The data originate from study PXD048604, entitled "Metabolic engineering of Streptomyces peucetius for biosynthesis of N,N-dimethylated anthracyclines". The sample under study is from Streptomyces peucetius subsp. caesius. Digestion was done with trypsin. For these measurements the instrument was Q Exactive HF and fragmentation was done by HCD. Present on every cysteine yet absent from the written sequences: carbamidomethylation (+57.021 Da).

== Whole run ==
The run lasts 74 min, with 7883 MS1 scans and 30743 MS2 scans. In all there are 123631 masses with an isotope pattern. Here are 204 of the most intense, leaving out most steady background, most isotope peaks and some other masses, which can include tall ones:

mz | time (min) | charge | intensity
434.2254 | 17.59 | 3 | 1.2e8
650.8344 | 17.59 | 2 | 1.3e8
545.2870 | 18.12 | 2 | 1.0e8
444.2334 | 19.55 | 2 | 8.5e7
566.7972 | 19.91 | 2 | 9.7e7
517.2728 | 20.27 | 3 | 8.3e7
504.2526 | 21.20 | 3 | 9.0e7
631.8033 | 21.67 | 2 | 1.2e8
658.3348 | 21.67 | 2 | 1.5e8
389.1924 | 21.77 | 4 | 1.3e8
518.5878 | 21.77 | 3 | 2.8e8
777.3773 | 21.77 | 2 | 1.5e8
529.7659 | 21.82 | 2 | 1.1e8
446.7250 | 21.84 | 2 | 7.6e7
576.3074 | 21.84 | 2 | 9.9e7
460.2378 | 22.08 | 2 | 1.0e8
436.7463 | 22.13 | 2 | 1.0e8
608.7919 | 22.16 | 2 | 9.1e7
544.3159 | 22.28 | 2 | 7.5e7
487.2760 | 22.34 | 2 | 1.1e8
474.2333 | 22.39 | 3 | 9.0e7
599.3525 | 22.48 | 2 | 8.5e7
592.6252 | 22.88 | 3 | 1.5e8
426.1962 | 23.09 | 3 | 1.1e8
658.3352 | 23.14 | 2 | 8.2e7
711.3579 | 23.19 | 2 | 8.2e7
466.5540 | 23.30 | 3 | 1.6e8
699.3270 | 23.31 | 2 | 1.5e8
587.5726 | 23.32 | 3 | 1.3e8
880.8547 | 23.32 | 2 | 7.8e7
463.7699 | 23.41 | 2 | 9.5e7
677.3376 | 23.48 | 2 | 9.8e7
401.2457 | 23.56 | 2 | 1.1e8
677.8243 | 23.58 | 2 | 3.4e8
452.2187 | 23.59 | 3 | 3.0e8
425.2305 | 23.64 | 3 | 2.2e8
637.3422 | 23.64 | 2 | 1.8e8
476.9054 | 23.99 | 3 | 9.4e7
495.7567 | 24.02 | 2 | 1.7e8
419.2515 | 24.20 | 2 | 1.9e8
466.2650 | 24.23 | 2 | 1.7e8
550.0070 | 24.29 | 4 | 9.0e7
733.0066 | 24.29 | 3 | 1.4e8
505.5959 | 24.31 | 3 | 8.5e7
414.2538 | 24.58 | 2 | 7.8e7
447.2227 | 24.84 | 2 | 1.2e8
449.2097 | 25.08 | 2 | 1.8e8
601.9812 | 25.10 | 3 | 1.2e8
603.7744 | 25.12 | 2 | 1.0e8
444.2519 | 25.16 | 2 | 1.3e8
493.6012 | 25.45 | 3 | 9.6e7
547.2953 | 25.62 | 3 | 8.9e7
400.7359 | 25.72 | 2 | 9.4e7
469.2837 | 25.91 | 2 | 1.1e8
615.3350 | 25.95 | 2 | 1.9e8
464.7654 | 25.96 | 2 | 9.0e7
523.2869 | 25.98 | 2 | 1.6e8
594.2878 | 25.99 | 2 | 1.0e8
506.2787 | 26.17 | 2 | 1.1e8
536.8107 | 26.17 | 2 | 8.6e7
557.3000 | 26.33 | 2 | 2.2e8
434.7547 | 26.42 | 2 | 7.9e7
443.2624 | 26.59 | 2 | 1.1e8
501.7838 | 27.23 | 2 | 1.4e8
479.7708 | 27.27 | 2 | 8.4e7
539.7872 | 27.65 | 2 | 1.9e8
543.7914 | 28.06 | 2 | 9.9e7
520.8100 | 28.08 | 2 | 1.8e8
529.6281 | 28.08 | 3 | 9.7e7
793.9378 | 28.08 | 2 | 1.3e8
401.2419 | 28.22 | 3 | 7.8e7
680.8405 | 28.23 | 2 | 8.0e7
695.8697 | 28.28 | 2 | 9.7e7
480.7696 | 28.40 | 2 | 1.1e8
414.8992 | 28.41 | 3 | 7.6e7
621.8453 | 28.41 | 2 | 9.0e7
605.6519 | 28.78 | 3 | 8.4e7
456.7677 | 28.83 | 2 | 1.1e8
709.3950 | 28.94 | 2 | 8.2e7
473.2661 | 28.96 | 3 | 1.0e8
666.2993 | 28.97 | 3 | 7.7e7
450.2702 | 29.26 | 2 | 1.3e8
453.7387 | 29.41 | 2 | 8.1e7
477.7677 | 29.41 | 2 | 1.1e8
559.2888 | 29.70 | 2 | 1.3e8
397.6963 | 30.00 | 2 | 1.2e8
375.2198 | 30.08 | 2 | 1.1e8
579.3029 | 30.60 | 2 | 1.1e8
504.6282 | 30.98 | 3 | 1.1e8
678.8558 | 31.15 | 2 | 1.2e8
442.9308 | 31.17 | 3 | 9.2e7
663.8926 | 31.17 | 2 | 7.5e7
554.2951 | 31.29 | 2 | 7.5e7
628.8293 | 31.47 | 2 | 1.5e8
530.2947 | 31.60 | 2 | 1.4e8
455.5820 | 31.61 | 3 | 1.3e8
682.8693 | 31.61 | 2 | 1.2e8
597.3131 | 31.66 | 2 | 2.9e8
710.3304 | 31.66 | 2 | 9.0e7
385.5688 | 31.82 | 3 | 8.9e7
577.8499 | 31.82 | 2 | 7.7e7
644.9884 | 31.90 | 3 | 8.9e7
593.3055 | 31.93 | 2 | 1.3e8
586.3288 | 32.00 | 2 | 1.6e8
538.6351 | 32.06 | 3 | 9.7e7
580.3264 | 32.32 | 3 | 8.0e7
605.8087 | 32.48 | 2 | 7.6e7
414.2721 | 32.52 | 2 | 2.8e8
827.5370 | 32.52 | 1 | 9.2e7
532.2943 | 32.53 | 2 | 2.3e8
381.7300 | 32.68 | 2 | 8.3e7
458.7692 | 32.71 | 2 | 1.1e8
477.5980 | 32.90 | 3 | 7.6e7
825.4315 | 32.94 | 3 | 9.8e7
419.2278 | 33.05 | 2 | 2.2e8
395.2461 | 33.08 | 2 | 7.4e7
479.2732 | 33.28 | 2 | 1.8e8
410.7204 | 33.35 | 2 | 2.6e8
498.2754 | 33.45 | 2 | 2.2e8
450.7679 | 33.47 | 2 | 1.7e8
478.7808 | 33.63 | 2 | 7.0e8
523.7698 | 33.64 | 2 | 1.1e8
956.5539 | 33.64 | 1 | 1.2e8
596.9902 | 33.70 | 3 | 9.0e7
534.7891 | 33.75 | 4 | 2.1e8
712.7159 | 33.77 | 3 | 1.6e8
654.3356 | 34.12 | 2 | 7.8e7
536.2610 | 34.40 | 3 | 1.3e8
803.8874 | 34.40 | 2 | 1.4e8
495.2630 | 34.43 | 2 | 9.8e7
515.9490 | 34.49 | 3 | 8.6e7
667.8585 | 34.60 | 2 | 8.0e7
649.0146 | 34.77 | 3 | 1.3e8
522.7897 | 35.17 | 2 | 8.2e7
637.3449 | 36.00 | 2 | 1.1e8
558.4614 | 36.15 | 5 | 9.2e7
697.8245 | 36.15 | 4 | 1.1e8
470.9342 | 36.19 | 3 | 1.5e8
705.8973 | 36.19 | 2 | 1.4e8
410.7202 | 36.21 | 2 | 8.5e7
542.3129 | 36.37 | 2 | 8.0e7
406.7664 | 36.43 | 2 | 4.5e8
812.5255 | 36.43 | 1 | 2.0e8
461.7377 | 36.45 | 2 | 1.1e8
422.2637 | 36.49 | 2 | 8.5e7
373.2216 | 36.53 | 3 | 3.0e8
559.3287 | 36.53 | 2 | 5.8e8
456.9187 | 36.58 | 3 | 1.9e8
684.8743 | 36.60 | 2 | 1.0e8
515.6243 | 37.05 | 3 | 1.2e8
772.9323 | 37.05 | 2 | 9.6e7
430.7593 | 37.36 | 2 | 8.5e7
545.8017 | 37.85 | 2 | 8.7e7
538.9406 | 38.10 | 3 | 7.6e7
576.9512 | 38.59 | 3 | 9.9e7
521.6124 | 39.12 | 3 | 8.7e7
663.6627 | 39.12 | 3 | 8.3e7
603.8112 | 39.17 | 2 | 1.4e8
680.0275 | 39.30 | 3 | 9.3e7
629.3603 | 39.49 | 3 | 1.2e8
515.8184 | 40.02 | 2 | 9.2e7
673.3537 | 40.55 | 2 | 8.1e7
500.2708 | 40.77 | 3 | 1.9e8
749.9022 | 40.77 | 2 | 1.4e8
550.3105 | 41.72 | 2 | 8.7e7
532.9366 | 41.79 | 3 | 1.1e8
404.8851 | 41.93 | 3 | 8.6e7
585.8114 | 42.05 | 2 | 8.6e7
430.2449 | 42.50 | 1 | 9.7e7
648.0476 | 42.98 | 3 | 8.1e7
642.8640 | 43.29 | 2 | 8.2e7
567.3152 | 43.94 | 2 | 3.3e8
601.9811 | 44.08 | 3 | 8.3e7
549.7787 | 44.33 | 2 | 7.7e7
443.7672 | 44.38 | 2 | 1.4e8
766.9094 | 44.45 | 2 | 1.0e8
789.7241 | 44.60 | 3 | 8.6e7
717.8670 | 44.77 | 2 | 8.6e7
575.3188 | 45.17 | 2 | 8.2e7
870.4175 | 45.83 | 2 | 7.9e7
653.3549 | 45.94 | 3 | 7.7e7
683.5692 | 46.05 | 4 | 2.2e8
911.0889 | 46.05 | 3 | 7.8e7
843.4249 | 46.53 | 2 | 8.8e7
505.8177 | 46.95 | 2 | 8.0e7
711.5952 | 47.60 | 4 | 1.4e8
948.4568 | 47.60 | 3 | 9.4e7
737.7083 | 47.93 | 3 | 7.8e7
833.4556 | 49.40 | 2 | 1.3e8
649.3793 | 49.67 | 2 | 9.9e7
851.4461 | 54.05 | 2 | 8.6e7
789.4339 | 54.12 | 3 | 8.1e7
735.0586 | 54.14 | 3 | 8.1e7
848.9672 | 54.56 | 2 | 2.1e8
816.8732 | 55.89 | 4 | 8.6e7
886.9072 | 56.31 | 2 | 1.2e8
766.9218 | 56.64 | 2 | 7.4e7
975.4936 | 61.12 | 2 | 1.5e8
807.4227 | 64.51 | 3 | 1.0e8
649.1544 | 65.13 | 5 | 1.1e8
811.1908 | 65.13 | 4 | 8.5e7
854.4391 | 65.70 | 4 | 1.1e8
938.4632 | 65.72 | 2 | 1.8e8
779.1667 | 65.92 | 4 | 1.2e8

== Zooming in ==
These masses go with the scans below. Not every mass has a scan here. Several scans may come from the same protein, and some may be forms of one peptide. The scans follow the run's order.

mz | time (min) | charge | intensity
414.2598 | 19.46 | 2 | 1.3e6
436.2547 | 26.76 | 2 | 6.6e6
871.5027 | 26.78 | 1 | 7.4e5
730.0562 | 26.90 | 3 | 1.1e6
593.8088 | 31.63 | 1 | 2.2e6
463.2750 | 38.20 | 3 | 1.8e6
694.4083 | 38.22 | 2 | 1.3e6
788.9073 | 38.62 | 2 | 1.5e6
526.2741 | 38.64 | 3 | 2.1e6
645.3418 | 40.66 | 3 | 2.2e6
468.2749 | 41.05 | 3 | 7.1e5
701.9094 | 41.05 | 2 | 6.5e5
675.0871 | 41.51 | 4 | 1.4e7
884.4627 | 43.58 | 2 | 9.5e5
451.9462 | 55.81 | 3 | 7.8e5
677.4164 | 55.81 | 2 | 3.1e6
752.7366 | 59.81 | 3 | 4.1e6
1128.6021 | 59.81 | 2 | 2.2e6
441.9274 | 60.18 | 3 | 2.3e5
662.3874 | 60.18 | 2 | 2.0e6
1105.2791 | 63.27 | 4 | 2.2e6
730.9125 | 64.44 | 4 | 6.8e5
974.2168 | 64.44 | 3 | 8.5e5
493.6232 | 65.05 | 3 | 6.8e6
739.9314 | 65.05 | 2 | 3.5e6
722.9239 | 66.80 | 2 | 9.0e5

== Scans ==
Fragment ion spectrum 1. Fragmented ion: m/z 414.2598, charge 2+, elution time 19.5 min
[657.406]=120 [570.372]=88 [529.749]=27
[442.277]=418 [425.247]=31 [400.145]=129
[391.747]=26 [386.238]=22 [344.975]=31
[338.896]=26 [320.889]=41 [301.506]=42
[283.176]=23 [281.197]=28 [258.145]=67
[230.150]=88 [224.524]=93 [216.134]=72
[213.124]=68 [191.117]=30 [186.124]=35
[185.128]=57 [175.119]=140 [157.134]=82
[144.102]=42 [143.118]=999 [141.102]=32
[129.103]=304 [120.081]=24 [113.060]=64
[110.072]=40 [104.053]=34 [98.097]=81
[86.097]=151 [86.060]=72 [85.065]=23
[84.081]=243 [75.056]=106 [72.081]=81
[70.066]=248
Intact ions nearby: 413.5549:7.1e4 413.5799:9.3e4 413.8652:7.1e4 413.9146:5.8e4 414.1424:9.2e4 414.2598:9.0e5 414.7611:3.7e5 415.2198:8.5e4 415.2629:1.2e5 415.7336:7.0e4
ID: unassigned

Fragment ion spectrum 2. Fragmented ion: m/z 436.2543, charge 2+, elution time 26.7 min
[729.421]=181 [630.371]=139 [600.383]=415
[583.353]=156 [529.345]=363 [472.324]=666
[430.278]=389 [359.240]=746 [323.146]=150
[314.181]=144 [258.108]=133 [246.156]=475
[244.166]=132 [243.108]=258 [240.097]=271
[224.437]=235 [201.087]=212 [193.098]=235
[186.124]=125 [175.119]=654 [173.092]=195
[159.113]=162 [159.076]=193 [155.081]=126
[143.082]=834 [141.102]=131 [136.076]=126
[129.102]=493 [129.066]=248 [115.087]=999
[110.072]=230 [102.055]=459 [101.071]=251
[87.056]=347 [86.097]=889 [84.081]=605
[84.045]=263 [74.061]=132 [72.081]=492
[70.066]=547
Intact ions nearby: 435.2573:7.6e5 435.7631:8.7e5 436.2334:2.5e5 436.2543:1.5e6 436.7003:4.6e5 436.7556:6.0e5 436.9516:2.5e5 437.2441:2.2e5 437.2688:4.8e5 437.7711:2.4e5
ID: AAEQILAR
Confidence in the match: 0.99
Matched peaks:
[729.421]=181[y6] [630.371]=139[none] [600.383]=415[y5]
[583.353]=156[y5-NH3] [529.345]=363[none] [472.324]=666[y4]
[430.278]=389[none] [359.240]=746[y3] [323.146]=150[none]
[314.181]=144[none] [258.108]=133[int(EQ)] [246.156]=475[y2]
[244.166]=132[none] [243.108]=258[none] [240.097]=271[int(EQ-H2O)]
[224.437]=235[none] [201.087]=212[int(AE)] [193.098]=235[none]
[186.124]=125[none] [175.119]=654[y1] [173.092]=195[int(AE-CO)]
[159.113]=162[none] [159.076]=193[none] [155.081]=126[none]
[143.082]=834[b2] [141.102]=131[none] [136.076]=126[none]
[129.102]=493[none] [129.066]=248[none] [115.087]=999[a2]
[110.072]=230[none] [102.055]=459[immonium E] [101.071]=251[immonium Q]
[87.056]=347[none] [86.097]=889[immonium L/I] [84.081]=605[none]
[84.045]=263[immonium E-H2O] [74.061]=132[none] [72.081]=492[none]
[70.066]=547[none]

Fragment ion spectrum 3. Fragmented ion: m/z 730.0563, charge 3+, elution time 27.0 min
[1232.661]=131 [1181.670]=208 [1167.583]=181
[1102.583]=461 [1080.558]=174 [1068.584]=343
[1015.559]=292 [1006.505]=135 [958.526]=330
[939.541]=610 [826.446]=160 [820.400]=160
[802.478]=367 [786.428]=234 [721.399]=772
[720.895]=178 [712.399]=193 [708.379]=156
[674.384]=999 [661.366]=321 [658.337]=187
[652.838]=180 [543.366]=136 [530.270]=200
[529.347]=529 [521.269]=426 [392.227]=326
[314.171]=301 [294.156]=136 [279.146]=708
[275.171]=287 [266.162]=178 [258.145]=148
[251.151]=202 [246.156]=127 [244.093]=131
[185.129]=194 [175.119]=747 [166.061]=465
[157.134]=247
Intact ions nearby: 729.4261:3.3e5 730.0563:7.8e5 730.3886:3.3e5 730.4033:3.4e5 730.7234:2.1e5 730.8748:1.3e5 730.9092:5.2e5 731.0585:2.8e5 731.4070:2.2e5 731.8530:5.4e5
ID: ALLDAHRGGDVEKATEIHQK
Confidence in the match: 0.60
Matched peaks:
[1232.661]=131[none] [1181.670]=208[none] [1167.583]=181[none]
[1102.583]=461[none] [1080.558]=174[none] [1068.584]=343[none]
[1015.559]=292[none] [1006.505]=135[b10] [958.526]=330[none]
[939.541]=610[none] [826.446]=160[y7] [820.400]=160[none]
[802.478]=367[none] [786.428]=234[none] [721.399]=772[none]
[720.895]=178[none] [712.399]=193[none] [708.379]=156[b14-H2O++]
[674.384]=999[none] [661.366]=321[none] [658.337]=187[none]
[652.838]=180[none] [543.366]=136[none] [530.270]=200[none]
[529.347]=529[none] [521.269]=426[none] [392.227]=326[none]
[314.171]=301[none] [294.156]=136[none] [279.146]=708[none]
[275.171]=287[y2] [266.162]=178[none] [258.145]=148[y2-NH3]
[251.151]=202[none] [246.156]=127[none] [244.093]=131[none]
[185.129]=194[b2] [175.119]=747[none] [166.061]=465[none]
[157.134]=247[a2]
Probably co-isolated: LDQSGPTVSQTVAR, 2+, precursor 729.88. Ions: 175.119 y1, 246.156 y2, 661.366 y6, 958.526 y9, 1015.559 y10, 1102.583 y11

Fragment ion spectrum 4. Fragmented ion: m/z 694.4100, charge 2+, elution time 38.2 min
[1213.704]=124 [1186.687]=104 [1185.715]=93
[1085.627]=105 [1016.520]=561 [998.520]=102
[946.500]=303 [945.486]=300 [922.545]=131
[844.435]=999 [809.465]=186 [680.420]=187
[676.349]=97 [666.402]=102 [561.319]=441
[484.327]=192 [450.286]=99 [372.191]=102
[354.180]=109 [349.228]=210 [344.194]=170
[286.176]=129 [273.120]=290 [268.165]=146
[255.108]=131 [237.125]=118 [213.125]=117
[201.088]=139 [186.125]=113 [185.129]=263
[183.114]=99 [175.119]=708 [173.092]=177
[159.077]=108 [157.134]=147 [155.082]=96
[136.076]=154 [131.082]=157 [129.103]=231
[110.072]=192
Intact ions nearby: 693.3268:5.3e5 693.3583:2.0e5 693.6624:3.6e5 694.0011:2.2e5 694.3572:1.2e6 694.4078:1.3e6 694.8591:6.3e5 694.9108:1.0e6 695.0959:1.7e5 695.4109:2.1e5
ID: IATYLEGRPVLR
Confidence in the match: 0.90
Matched peaks:
[1213.704]=124[b11] [1186.687]=104[none] [1185.715]=93[none]
[1085.627]=105[none] [1016.520]=561[none] [998.520]=102[none]
[946.500]=303[none] [945.486]=300[none] [922.545]=131[y8-NH3]
[844.435]=999[none] [809.465]=186[y7-NH3] [680.420]=187[y6-NH3]
[676.349]=97[none] [666.402]=102[none] [561.319]=441[none]
[484.327]=192[y4] [450.286]=99[none] [372.191]=102[none]
[354.180]=109[none] [349.228]=210[y6++] [344.194]=170[none]
[286.176]=129[b3] [273.120]=290[none] [268.165]=146[b3-H2O]
[255.108]=131[none] [237.125]=118[none] [213.125]=117[none]
[201.088]=139[none] [186.125]=113[none] [185.129]=263[b2]
[183.114]=99[none] [175.119]=708[y1] [173.092]=177[none]
[159.077]=108[none] [157.134]=147[a2] [155.082]=96[none]
[136.076]=154[immonium Y] [131.082]=157[none] [129.103]=231[none]
[110.072]=192[none]

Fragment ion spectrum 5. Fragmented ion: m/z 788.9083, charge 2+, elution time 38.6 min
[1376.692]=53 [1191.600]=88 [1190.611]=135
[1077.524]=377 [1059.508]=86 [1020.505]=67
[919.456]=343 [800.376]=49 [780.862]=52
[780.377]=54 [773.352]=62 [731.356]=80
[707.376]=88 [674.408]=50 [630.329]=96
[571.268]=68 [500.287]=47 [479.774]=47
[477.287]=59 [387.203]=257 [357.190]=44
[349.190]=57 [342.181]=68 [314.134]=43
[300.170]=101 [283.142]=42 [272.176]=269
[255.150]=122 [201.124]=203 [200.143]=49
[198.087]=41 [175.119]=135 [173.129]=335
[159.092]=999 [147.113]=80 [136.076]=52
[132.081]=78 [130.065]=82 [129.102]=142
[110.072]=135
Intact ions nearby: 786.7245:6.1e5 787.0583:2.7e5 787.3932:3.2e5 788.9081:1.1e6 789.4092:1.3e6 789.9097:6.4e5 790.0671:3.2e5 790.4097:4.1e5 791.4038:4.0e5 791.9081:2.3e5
ID: TVWLGTPDTEKAMK
Confidence in the match: 0.99
Matched peaks:
[1376.692]=53[y12] [1191.600]=88[none] [1190.611]=135[y11]
[1077.524]=377[y10] [1059.508]=86[y10-H2O] [1020.505]=67[y9]
[919.456]=343[y8] [800.376]=49[none] [780.862]=52[none]
[780.377]=54[none] [773.352]=62[none] [731.356]=80[none]
[707.376]=88[y6] [674.408]=50[none] [630.329]=96[none]
[571.268]=68[none] [500.287]=47[b4] [479.774]=47[none]
[477.287]=59[y4] [387.203]=257[b3] [357.190]=44[int(WLG)]
[349.190]=57[y3] [342.181]=68[none] [314.134]=43[int(TPD)]
[300.170]=101[int(WL)] [283.142]=42[none] [272.176]=269[int(WL-CO)]
[255.150]=122[none] [201.124]=203[b2] [200.143]=49[none]
[198.087]=41[none] [175.119]=135[none] [173.129]=335[a2]
[159.092]=999[immonium W] [147.113]=80[y1] [136.076]=52[none]
[132.081]=78[none] [130.065]=82[none] [129.102]=142[y1-H2O]
[110.072]=135[none]

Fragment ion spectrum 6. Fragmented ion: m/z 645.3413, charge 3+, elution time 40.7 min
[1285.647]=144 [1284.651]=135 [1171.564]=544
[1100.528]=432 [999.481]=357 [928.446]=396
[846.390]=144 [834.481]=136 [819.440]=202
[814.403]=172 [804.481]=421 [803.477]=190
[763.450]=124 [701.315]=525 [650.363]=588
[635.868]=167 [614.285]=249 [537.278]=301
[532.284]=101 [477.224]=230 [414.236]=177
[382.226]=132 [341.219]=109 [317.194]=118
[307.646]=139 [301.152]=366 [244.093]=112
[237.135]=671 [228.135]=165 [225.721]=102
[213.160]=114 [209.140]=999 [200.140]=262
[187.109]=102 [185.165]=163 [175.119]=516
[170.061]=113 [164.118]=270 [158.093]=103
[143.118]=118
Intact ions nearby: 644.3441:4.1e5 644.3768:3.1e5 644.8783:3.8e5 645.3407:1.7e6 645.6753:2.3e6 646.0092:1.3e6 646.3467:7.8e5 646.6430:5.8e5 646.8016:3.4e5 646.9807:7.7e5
ID: HVSVNLLATANLSHCAAR
Confidence in the match: 0.99
Matched peaks:
[1285.647]=144[y12 isotope] [1284.651]=135[y12] [1171.564]=544[y11]
[1100.528]=432[y10] [999.481]=357[y9] [928.446]=396[y8]
[846.390]=144[none] [834.481]=136[b8] [819.440]=202[none]
[814.403]=172[y7] [804.481]=421[none] [803.477]=190[none]
[763.450]=124[b7] [701.315]=525[y6] [650.363]=588[b6]
[635.868]=167[none] [614.285]=249[y5] [537.278]=301[b5]
[532.284]=101[none] [477.224]=230[y4] [414.236]=177[int(SVNL)]
[382.226]=132[b7++] [341.219]=109[int(NLL)] [317.194]=118[y3]
[307.646]=139[y5++] [301.152]=366[int(SVN)] [244.093]=112[none]
[237.135]=671[b2] [228.135]=165[int(NL)] [225.721]=102[none]
[213.160]=114[none] [209.140]=999[a2] [200.140]=262[int(NL-CO)]
[187.109]=102[int(VS)] [185.165]=163[none] [175.119]=516[y1]
[170.061]=113[none] [164.118]=270[none] [158.093]=103[y1-NH3]
[143.118]=118[none]

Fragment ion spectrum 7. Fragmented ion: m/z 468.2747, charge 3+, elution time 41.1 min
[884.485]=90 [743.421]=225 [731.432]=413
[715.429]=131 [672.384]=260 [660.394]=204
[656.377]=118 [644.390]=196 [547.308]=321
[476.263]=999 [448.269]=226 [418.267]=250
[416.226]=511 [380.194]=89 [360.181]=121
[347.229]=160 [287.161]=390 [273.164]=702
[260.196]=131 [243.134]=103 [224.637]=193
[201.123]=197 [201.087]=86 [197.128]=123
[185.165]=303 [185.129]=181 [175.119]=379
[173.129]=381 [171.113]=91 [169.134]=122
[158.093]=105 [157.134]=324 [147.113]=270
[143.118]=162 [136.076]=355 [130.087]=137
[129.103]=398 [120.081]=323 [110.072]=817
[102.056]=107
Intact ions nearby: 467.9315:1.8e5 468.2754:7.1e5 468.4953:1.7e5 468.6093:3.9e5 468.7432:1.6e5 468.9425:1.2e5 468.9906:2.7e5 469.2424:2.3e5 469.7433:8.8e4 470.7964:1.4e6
ID: VRGYPVALEASLK
Confidence in the match: 0.99
Source protein: Glutamine--fructose-6-phosphate aminotransferase [isomerizing] (glmS, A0ABY6I5J6)
Matched peaks:
[884.485]=90[none] [743.421]=225[b7] [731.432]=413[y7]
[715.429]=131[a7] [672.384]=260[b6] [660.394]=204[y6]
[656.377]=118[none] [644.390]=196[a6] [547.308]=321[y5]
[476.263]=999[b4] [448.269]=226[a4] [418.267]=250[y4]
[416.226]=511[none] [380.194]=89[none] [360.181]=121[none]
[347.229]=160[y3] [287.161]=390[b5++] [273.164]=702[none]
[260.196]=131[y2] [243.134]=103[int(LE)] [224.637]=193[none]
[201.123]=197[y4-NH3++] [201.087]=86[int(EA)] [197.128]=123[int(PV)]
[185.165]=303[none] [185.129]=181[int(AL)] [175.119]=379[none]
[173.129]=381[none] [171.113]=91[int(VA)] [169.134]=122[int(PV-CO)]
[158.093]=105[none] [157.134]=324[int(AL-CO)] [147.113]=270[y1]
[143.118]=162[int(VA-CO)] [136.076]=355[immonium Y] [130.087]=137[y1-NH3]
[129.103]=398[y1-H2O] [120.081]=323[none] [110.072]=817[none]
[102.056]=107[immonium E]

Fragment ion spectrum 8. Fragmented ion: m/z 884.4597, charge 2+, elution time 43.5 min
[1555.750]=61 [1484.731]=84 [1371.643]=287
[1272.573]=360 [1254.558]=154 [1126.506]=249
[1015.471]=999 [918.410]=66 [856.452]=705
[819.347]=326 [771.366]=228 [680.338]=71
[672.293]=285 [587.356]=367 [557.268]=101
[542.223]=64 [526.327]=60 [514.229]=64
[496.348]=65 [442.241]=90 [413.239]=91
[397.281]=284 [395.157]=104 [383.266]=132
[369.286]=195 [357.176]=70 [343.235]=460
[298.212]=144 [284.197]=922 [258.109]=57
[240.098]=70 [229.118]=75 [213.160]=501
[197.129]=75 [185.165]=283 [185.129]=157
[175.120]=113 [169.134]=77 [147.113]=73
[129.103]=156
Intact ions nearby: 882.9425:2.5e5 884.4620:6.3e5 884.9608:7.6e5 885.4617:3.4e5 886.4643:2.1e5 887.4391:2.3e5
ID: VLALVEQPVPRDDTTD
Confidence in the match: 0.90
Matched peaks:
[1555.750]=61[y14] [1484.731]=84[y13] [1371.643]=287[y12]
[1272.573]=360[y11] [1254.558]=154[y11-H2O] [1126.506]=249[y10-NH3]
[1015.471]=999[y9] [918.410]=66[y8] [856.452]=705[none]
[819.347]=326[y7] [771.366]=228[none] [680.338]=71[int(PVPRDD)]
[672.293]=285[none] [587.356]=367[none] [557.268]=101[none]
[542.223]=64[none] [526.327]=60[none] [514.229]=64[none]
[496.348]=65[b5] [442.241]=90[none] [413.239]=91[int(ALVE)]
[397.281]=284[b4] [395.157]=104[none] [383.266]=132[none]
[369.286]=195[a4] [357.176]=70[int(VEQ)] [343.235]=460[none]
[298.212]=144[int(LAL)] [284.197]=922[b3] [258.109]=57[int(EQ)]
[240.098]=70[int(EQ-H2O)] [229.118]=75[int(VE)] [213.160]=501[b2]
[197.129]=75[int(PV)] [185.165]=283[a2] [185.129]=157[int(LA)]
[175.120]=113[none] [169.134]=77[int(PV-CO)] [147.113]=73[none]
[129.103]=156[none]

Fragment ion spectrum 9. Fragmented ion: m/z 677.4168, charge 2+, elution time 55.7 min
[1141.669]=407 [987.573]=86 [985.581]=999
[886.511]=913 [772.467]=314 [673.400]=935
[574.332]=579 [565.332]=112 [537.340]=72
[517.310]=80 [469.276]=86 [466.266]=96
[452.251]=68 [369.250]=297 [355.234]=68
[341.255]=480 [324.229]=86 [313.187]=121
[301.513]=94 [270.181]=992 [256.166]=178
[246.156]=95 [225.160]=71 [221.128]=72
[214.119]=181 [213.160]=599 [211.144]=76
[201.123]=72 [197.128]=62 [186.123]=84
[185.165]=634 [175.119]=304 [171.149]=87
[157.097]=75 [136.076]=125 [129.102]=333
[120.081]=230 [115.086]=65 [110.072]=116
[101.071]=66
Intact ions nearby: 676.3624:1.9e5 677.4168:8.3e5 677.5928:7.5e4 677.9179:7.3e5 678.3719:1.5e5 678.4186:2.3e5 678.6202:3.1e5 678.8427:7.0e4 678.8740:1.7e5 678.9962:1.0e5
ID: VLGVVNVVGSAIAR
Confidence in the match: 0.99
Source protein: Glutamine--fructose-6-phosphate aminotransferase [isomerizing] (glmS, A0ABY6I5J6)
Matched peaks:
[1141.669]=407[y12] [987.573]=86[none] [985.581]=999[y10]
[886.511]=913[y9] [772.467]=314[y8] [673.400]=935[y7]
[574.332]=579[y6] [565.332]=112[b6-NH3] [537.340]=72[none]
[517.310]=80[y5] [469.276]=86[none] [466.266]=96[none]
[452.251]=68[none] [369.250]=297[b4] [355.234]=68[none]
[341.255]=480[a4] [324.229]=86[none] [313.187]=121[int(VVN)]
[301.513]=94[none] [270.181]=992[b3] [256.166]=178[int(GVV)]
[246.156]=95[y2] [225.160]=71[none] [221.128]=72[none]
[214.119]=181[int(VN)] [213.160]=599[b2] [211.144]=76[none]
[201.123]=72[none] [197.128]=62[none] [186.123]=84[int(VN-CO)]
[185.165]=634[a2] [175.119]=304[y1] [171.149]=87[none]
[157.097]=75[int(GV)] [136.076]=125[none] [129.102]=333[int(GV-CO)]
[120.081]=230[none] [115.086]=65[none] [110.072]=116[none]
[101.071]=66[none]

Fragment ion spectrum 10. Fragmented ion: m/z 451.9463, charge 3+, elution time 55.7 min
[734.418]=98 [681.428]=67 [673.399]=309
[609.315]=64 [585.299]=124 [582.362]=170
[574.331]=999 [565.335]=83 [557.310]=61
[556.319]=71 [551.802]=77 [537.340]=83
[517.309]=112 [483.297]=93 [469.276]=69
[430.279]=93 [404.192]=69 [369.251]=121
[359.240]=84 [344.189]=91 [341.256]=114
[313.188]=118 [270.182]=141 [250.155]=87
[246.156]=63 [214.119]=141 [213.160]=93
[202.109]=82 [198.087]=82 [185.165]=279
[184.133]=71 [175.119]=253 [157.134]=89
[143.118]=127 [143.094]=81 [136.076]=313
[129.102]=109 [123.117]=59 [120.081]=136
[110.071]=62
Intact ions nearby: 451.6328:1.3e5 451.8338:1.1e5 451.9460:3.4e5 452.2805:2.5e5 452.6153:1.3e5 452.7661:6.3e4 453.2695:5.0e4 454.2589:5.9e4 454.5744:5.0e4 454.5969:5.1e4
The same neutral mass as scan 9, in a different charge state and at about the same time. Recurring here: scan 9's b2, b3, b4, y1, y2, y5, y6 and y7.
ID: VLGVVNVVGSAIAR
Confidence in the match: 0.99
Source protein: Glutamine--fructose-6-phosphate aminotransferase [isomerizing] (glmS, A0ABY6I5J6)
Matched peaks:
[734.418]=98[none] [681.428]=67[b7] [673.399]=309[y7]
[609.315]=64[none] [585.299]=124[none] [582.362]=170[b6]
[574.331]=999[y6] [565.335]=83[b6-NH3] [557.310]=61[y6-NH3]
[556.319]=71[y6-H2O] [551.802]=77[none] [537.340]=83[none]
[517.309]=112[y5] [483.297]=93[none] [469.276]=69[none]
[430.279]=93[y4] [404.192]=69[none] [369.251]=121[b4]
[359.240]=84[y3] [344.189]=91[none] [341.256]=114[a4]
[313.188]=118[int(VVN)] [270.182]=141[b3] [250.155]=87[y5-H2O++]
[246.156]=63[y2] [214.119]=141[int(VN)] [213.160]=93[b2]
[202.109]=82[none] [198.087]=82[none] [185.165]=279[a2]
[184.133]=71[none] [175.119]=253[y1] [157.134]=89[none]
[143.118]=127[none] [143.094]=81[none] [136.076]=313[none]
[129.102]=109[none] [123.117]=59[none] [120.081]=136[none]
[110.071]=62[none]

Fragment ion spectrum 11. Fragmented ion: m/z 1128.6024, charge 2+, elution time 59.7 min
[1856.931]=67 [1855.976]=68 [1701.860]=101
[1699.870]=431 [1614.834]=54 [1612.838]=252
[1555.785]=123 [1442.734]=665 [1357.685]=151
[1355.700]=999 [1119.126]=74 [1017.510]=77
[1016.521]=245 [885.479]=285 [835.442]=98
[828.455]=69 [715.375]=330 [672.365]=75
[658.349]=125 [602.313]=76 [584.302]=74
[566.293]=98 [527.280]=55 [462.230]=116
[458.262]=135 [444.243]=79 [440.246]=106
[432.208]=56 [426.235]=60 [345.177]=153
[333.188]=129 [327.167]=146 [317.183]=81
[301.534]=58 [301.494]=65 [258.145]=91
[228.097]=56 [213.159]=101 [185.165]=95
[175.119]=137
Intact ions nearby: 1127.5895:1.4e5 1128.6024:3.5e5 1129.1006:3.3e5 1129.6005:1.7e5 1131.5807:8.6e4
ID: IVSTGVSGLSPEIMGLGPVEASR
Confidence in the match: 0.99
Matched peaks:
[1856.931]=67[none] [1855.976]=68[y19] [1701.860]=101[none]
[1699.870]=431[y17] [1614.834]=54[none] [1612.838]=252[y16]
[1555.785]=123[none] [1442.734]=665[y14] [1357.685]=151[none]
[1355.700]=999[y13] [1119.126]=74[none] [1017.510]=77[none]
[1016.521]=245[y10] [885.479]=285[y9] [835.442]=98[none]
[828.455]=69[y8] [715.375]=330[y7] [672.365]=75[none]
[658.349]=125[y6] [602.313]=76[none] [584.302]=74[none]
[566.293]=98[none] [527.280]=55[none] [462.230]=116[y4]
[458.262]=135[b5] [444.243]=79[none] [440.246]=106[b5-H2O]
[432.208]=56[none] [426.235]=60[none] [345.177]=153[int(VSTG)]
[333.188]=129[y3] [327.167]=146[none] [317.183]=81[none]
[301.534]=58[none] [301.494]=65[none] [258.145]=91[int(TGV)]
[228.097]=56[none] [213.159]=101[b2] [185.165]=95[a2]
[175.119]=137[y1]

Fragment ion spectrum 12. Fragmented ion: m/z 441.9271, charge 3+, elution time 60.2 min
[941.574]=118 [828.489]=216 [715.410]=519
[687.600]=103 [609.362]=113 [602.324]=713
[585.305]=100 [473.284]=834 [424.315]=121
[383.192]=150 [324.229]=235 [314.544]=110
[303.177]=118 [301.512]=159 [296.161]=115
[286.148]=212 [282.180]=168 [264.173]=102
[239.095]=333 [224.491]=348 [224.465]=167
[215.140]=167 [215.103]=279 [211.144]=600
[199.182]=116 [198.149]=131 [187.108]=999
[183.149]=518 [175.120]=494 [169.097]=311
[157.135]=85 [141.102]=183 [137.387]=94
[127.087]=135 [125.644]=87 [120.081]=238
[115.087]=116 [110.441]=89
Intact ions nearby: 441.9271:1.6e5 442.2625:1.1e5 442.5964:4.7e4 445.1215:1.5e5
ID: DVAPLLLEGLQR
Confidence in the match: 0.99
Source protein: Glutamine--fructose-6-phosphate aminotransferase [isomerizing] (glmS, A0ABY6I5J6)
Matched peaks:
[941.574]=118[y8] [828.489]=216[y7] [715.410]=519[y6]
[687.600]=103[none] [609.362]=113[b6] [602.324]=713[y5]
[585.305]=100[y5-NH3] [473.284]=834[y4] [424.315]=121[none]
[383.192]=150[b4] [324.229]=235[int(PLL)] [314.544]=110[none]
[303.177]=118[y2] [301.512]=159[none] [296.161]=115[none]
[286.148]=212[y2-NH3] [282.180]=168[int(APL)] [264.173]=102[none]
[239.095]=333[none] [224.491]=348[none] [224.465]=167[none]
[215.140]=167[none] [215.103]=279[b2] [211.144]=600[int(PL)]
[199.182]=116[none] [198.149]=131[none] [187.108]=999[a2]
[183.149]=518[int(PL-CO)] [175.120]=494[y1] [169.097]=311[int(AP)]
[157.135]=85[none] [141.102]=183[int(AP-CO)] [137.387]=94[none]
[127.087]=135[none] [125.644]=87[none] [120.081]=238[none]
[115.087]=116[none] [110.441]=89[none]

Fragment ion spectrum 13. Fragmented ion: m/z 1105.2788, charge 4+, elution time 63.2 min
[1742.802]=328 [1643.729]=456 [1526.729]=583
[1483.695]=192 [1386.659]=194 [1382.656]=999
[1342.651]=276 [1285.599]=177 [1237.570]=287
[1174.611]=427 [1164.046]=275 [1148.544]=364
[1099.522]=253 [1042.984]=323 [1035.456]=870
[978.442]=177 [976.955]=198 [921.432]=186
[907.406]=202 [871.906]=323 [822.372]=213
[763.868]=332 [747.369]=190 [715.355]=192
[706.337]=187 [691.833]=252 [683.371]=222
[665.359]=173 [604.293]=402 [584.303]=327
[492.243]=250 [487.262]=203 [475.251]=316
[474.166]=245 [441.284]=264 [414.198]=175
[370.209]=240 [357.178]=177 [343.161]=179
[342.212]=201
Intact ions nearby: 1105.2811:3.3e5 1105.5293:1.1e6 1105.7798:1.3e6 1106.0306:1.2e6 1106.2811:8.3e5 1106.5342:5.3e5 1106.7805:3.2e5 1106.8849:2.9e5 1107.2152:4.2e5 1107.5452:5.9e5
ID: no reliable match

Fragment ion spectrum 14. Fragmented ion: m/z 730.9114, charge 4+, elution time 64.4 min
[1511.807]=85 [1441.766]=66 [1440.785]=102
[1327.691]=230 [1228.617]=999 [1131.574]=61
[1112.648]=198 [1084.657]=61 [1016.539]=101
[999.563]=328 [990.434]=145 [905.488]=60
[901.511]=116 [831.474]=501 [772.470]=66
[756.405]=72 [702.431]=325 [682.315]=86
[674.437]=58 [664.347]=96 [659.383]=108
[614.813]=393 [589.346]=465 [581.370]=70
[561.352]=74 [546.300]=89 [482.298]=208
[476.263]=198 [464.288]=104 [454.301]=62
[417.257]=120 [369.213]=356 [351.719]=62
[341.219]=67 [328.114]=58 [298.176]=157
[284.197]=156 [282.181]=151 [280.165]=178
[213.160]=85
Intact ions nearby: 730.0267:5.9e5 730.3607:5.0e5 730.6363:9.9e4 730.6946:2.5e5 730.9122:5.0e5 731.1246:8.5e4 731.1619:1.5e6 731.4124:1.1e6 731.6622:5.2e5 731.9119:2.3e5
ID: HGPLALIEPALPTVAIVPDDELLEKNR
Confidence in the match: 0.99
Source protein: Glutamine--fructose-6-phosphate aminotransferase [isomerizing] (glmS, A0ABY6I5J6)
Matched peaks:
[1511.807]=85[y13] [1441.766]=66[none] [1440.785]=102[none]
[1327.691]=230[y11] [1228.617]=999[y10] [1131.574]=61[y9]
[1112.648]=198[b11] [1084.657]=61[a11] [1016.539]=101[y8]
[999.563]=328[b10] [990.434]=145[none] [905.488]=60[none]
[901.511]=116[y7] [831.474]=501[b8] [772.470]=66[y6]
[756.405]=72[y13++] [702.431]=325[b7] [682.315]=86[none]
[674.437]=58[a7] [664.347]=96[y11++] [659.383]=108[y5]
[614.813]=393[y10++] [589.346]=465[b6] [581.370]=70[int(PTVAIV)]
[561.352]=74[a6] [546.300]=89[y4] [482.298]=208[int(PTVAI)]
[476.263]=198[b5] [464.288]=104[none] [454.301]=62[none]
[417.257]=120[y3] [369.213]=356[int(PTVA)] [351.719]=62[b7++]
[341.219]=67[none] [328.114]=58[int(PDD)] [298.176]=157[int(PTV)]
[284.197]=156[int(VAI)] [282.181]=151[int(PLA)] [280.165]=178[int(PTV-H2O)]
[213.160]=85[int(IV)]

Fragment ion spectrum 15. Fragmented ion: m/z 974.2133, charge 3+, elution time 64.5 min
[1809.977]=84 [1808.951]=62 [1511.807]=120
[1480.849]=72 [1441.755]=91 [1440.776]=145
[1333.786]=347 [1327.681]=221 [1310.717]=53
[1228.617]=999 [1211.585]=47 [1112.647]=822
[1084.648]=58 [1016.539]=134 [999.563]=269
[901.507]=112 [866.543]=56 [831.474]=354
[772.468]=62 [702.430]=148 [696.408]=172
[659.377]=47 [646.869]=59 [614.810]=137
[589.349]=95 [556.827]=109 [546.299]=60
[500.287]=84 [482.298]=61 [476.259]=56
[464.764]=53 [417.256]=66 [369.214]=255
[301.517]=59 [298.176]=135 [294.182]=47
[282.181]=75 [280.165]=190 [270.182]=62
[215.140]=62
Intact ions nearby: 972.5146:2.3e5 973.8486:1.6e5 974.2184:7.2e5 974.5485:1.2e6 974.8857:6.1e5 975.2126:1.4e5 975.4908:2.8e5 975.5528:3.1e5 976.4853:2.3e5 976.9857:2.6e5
Same neutral mass as scan 14, in a different charge state and at about the same time. The peaks in common include that scan's y5, y6, y7, y8, y10, y10++, y11 and y13.
ID: HGPLALIEPALPTVAIVPDDELLEKNR
Confidence in the match: 0.99
Source protein: Glutamine--fructose-6-phosphate aminotransferase [isomerizing] (glmS, A0ABY6I5J6)
Matched peaks:
[1809.977]=84[none] [1808.951]=62[none] [1511.807]=120[y13]
[1480.849]=72[b15] [1441.755]=91[none] [1440.776]=145[y12]
[1333.786]=347[none] [1327.681]=221[y11] [1310.717]=53[none]
[1228.617]=999[y10] [1211.585]=47[y10-NH3] [1112.647]=822[b11]
[1084.648]=58[a11] [1016.539]=134[y8] [999.563]=269[b10]
[901.507]=112[y7] [866.543]=56[none] [831.474]=354[b8]
[772.468]=62[y6] [702.430]=148[b7] [696.408]=172[b14-H2O++]
[659.377]=47[y5] [646.869]=59[b13-H2O++] [614.810]=137[y10++]
[589.349]=95[b6] [556.827]=109[b11++] [546.299]=60[y4]
[500.287]=84[b10++] [482.298]=61[int(PTVAI)] [476.259]=56[b5]
[464.764]=53[b9++] [417.256]=66[y3] [369.214]=255[int(PTVA)]
[301.517]=59[none] [298.176]=135[int(PTV)] [294.182]=47[none]
[282.181]=75[int(PLA)] [280.165]=190[int(PTV-H2O)] [270.182]=62[none]
[215.140]=62[none]

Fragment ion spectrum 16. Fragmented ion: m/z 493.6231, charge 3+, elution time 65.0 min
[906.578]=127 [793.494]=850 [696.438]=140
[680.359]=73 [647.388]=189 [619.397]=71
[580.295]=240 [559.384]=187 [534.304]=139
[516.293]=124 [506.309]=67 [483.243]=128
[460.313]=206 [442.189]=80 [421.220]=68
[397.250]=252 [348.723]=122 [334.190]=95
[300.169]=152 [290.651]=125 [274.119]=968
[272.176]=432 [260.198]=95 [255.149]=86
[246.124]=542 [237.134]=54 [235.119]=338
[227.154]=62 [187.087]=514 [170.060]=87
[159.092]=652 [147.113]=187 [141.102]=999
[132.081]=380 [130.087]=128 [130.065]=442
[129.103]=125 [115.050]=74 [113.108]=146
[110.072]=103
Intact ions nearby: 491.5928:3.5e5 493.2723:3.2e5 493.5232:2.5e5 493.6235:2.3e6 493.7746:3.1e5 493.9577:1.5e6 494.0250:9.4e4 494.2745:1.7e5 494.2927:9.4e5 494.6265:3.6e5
ID: LWSWLPHVSLLK
Confidence in the match: 0.99
Matched peaks:
[906.578]=127[y8] [793.494]=850[y7] [696.438]=140[y6]
[680.359]=73[none] [647.388]=189[int(PHVSLL)] [619.397]=71[none]
[580.295]=240[none] [559.384]=187[y5] [534.304]=139[int(PHVSL)]
[516.293]=124[none] [506.309]=67[none] [483.243]=128[none]
[460.313]=206[y4] [442.189]=80[none] [421.220]=68[int(PHVS)]
[397.250]=252[y7++] [348.723]=122[y6++] [334.190]=95[int(PHV)]
[300.169]=152[b2] [290.651]=125[none] [274.119]=968[none]
[272.176]=432[a2] [260.198]=95[y2] [255.149]=86[none]
[246.124]=542[none] [237.134]=54[none] [235.119]=338[none]
[227.154]=62[none] [187.087]=514[none] [170.060]=87[none]
[159.092]=652[immonium W] [147.113]=187[y1] [141.102]=999[none]
[132.081]=380[none] [130.087]=128[y1-NH3] [130.065]=442[none]
[129.103]=125[y1-H2O] [115.050]=74[none] [113.108]=146[none]
[110.072]=103[immonium H]

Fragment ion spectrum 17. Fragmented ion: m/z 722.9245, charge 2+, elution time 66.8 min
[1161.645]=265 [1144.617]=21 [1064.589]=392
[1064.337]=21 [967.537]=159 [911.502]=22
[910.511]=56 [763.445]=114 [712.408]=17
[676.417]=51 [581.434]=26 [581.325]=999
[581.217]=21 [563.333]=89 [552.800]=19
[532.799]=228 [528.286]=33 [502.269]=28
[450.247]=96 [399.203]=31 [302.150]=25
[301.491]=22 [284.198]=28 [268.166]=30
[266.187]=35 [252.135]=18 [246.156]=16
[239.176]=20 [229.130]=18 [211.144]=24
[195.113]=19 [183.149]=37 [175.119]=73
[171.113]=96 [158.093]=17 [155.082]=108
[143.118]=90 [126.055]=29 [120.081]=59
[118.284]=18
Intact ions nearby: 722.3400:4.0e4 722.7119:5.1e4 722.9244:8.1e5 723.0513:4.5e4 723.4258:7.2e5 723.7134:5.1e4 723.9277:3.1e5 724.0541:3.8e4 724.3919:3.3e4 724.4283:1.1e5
ID: GLLPPGFSLIGFAR
Confidence in the match: 0.85
Other possibilities: GLLPPGFSLLGFAR [0.15]
The I/L forms fit the peaks equally well.
Matched peaks (top candidate):
[1161.645]=265[y11] [1144.617]=21[y11-NH3] [1064.589]=392[y10]
[1064.337]=21[none] [967.537]=159[y9] [911.502]=22[none]
[910.511]=56[y8] [763.445]=114[y7] [712.408]=17[none]
[676.417]=51[y6] [581.434]=26[none] [581.325]=999[y11++]
[581.217]=21[none] [563.333]=89[y5] [552.800]=19[none]
[532.799]=228[y10++] [528.286]=33[none] [502.269]=28[int(PGFSL)]
[450.247]=96[y4] [399.203]=31[int(PPGF)] [302.150]=25[int(PGF)]
[301.491]=22[none] [284.198]=28[b3] [268.166]=30[none]
[266.187]=35[b3-H2O] [252.135]=18[int(PPG)] [246.156]=16[y2]
[239.176]=20[none] [229.130]=18[y2-NH3] [211.144]=24[int(LP)]
[195.113]=19[int(PP)] [183.149]=37[int(LP-CO)] [175.119]=73[y1]
[171.113]=96[b2] [158.093]=17[y1-NH3] [155.082]=108[int(PG)]
[143.118]=90[a2] [126.055]=29[none] [120.081]=59[immonium F]
[118.284]=18[none]

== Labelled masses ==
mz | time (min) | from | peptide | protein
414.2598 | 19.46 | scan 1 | unassigned | -
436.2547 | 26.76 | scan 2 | AAEQILAR | -
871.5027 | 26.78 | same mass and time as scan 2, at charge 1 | AAEQILAR | -
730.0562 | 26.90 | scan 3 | ALLDAHRGGDVEKATEIHQK (uncertain) | -
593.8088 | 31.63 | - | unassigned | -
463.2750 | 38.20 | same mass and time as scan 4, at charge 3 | IATYLEGRPVLR | -
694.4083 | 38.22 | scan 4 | IATYLEGRPVLR | -
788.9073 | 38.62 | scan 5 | TVWLGTPDTEKAMK | -
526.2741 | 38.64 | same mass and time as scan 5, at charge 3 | TVWLGTPDTEKAMK | -
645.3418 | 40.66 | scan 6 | HVSVNLLATANLSHCAAR | -
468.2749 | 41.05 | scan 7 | VRGYPVALEASLK | glmS
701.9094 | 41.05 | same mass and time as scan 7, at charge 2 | VRGYPVALEASLK | glmS
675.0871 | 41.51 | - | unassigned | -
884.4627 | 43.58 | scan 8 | VLALVEQPVPRDDTTD | -
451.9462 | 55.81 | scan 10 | VLGVVNVVGSAIAR | glmS
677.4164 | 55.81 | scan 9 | VLGVVNVVGSAIAR | glmS
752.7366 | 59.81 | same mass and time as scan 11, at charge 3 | IVSTGVSGLSPEIMGLGPVEASR | -
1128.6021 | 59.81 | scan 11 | IVSTGVSGLSPEIMGLGPVEASR | -
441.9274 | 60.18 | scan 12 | DVAPLLLEGLQR | glmS
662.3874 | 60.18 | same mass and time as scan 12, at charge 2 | DVAPLLLEGLQR | glmS
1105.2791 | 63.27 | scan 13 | unassigned | -
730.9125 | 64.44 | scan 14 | HGPLALIEPALPTVAIVPDDELLEKNR | glmS
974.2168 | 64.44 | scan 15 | HGPLALIEPALPTVAIVPDDELLEKNR | glmS
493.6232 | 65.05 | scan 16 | LWSWLPHVSLLK | -
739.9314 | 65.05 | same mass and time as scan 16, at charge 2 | LWSWLPHVSLLK | -
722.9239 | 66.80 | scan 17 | GLLPPGFSLIGFAR | -

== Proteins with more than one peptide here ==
- Scans 7, 9, 10, 12, 14 and 15: 4 peptides of Glutamine--fructose-6-phosphate aminotransferase [isomerizing] (glmS, A0ABY6I5J6). These scans cover residues 12-23, 371-384, 474-486 and 505-531 of its 605 residues.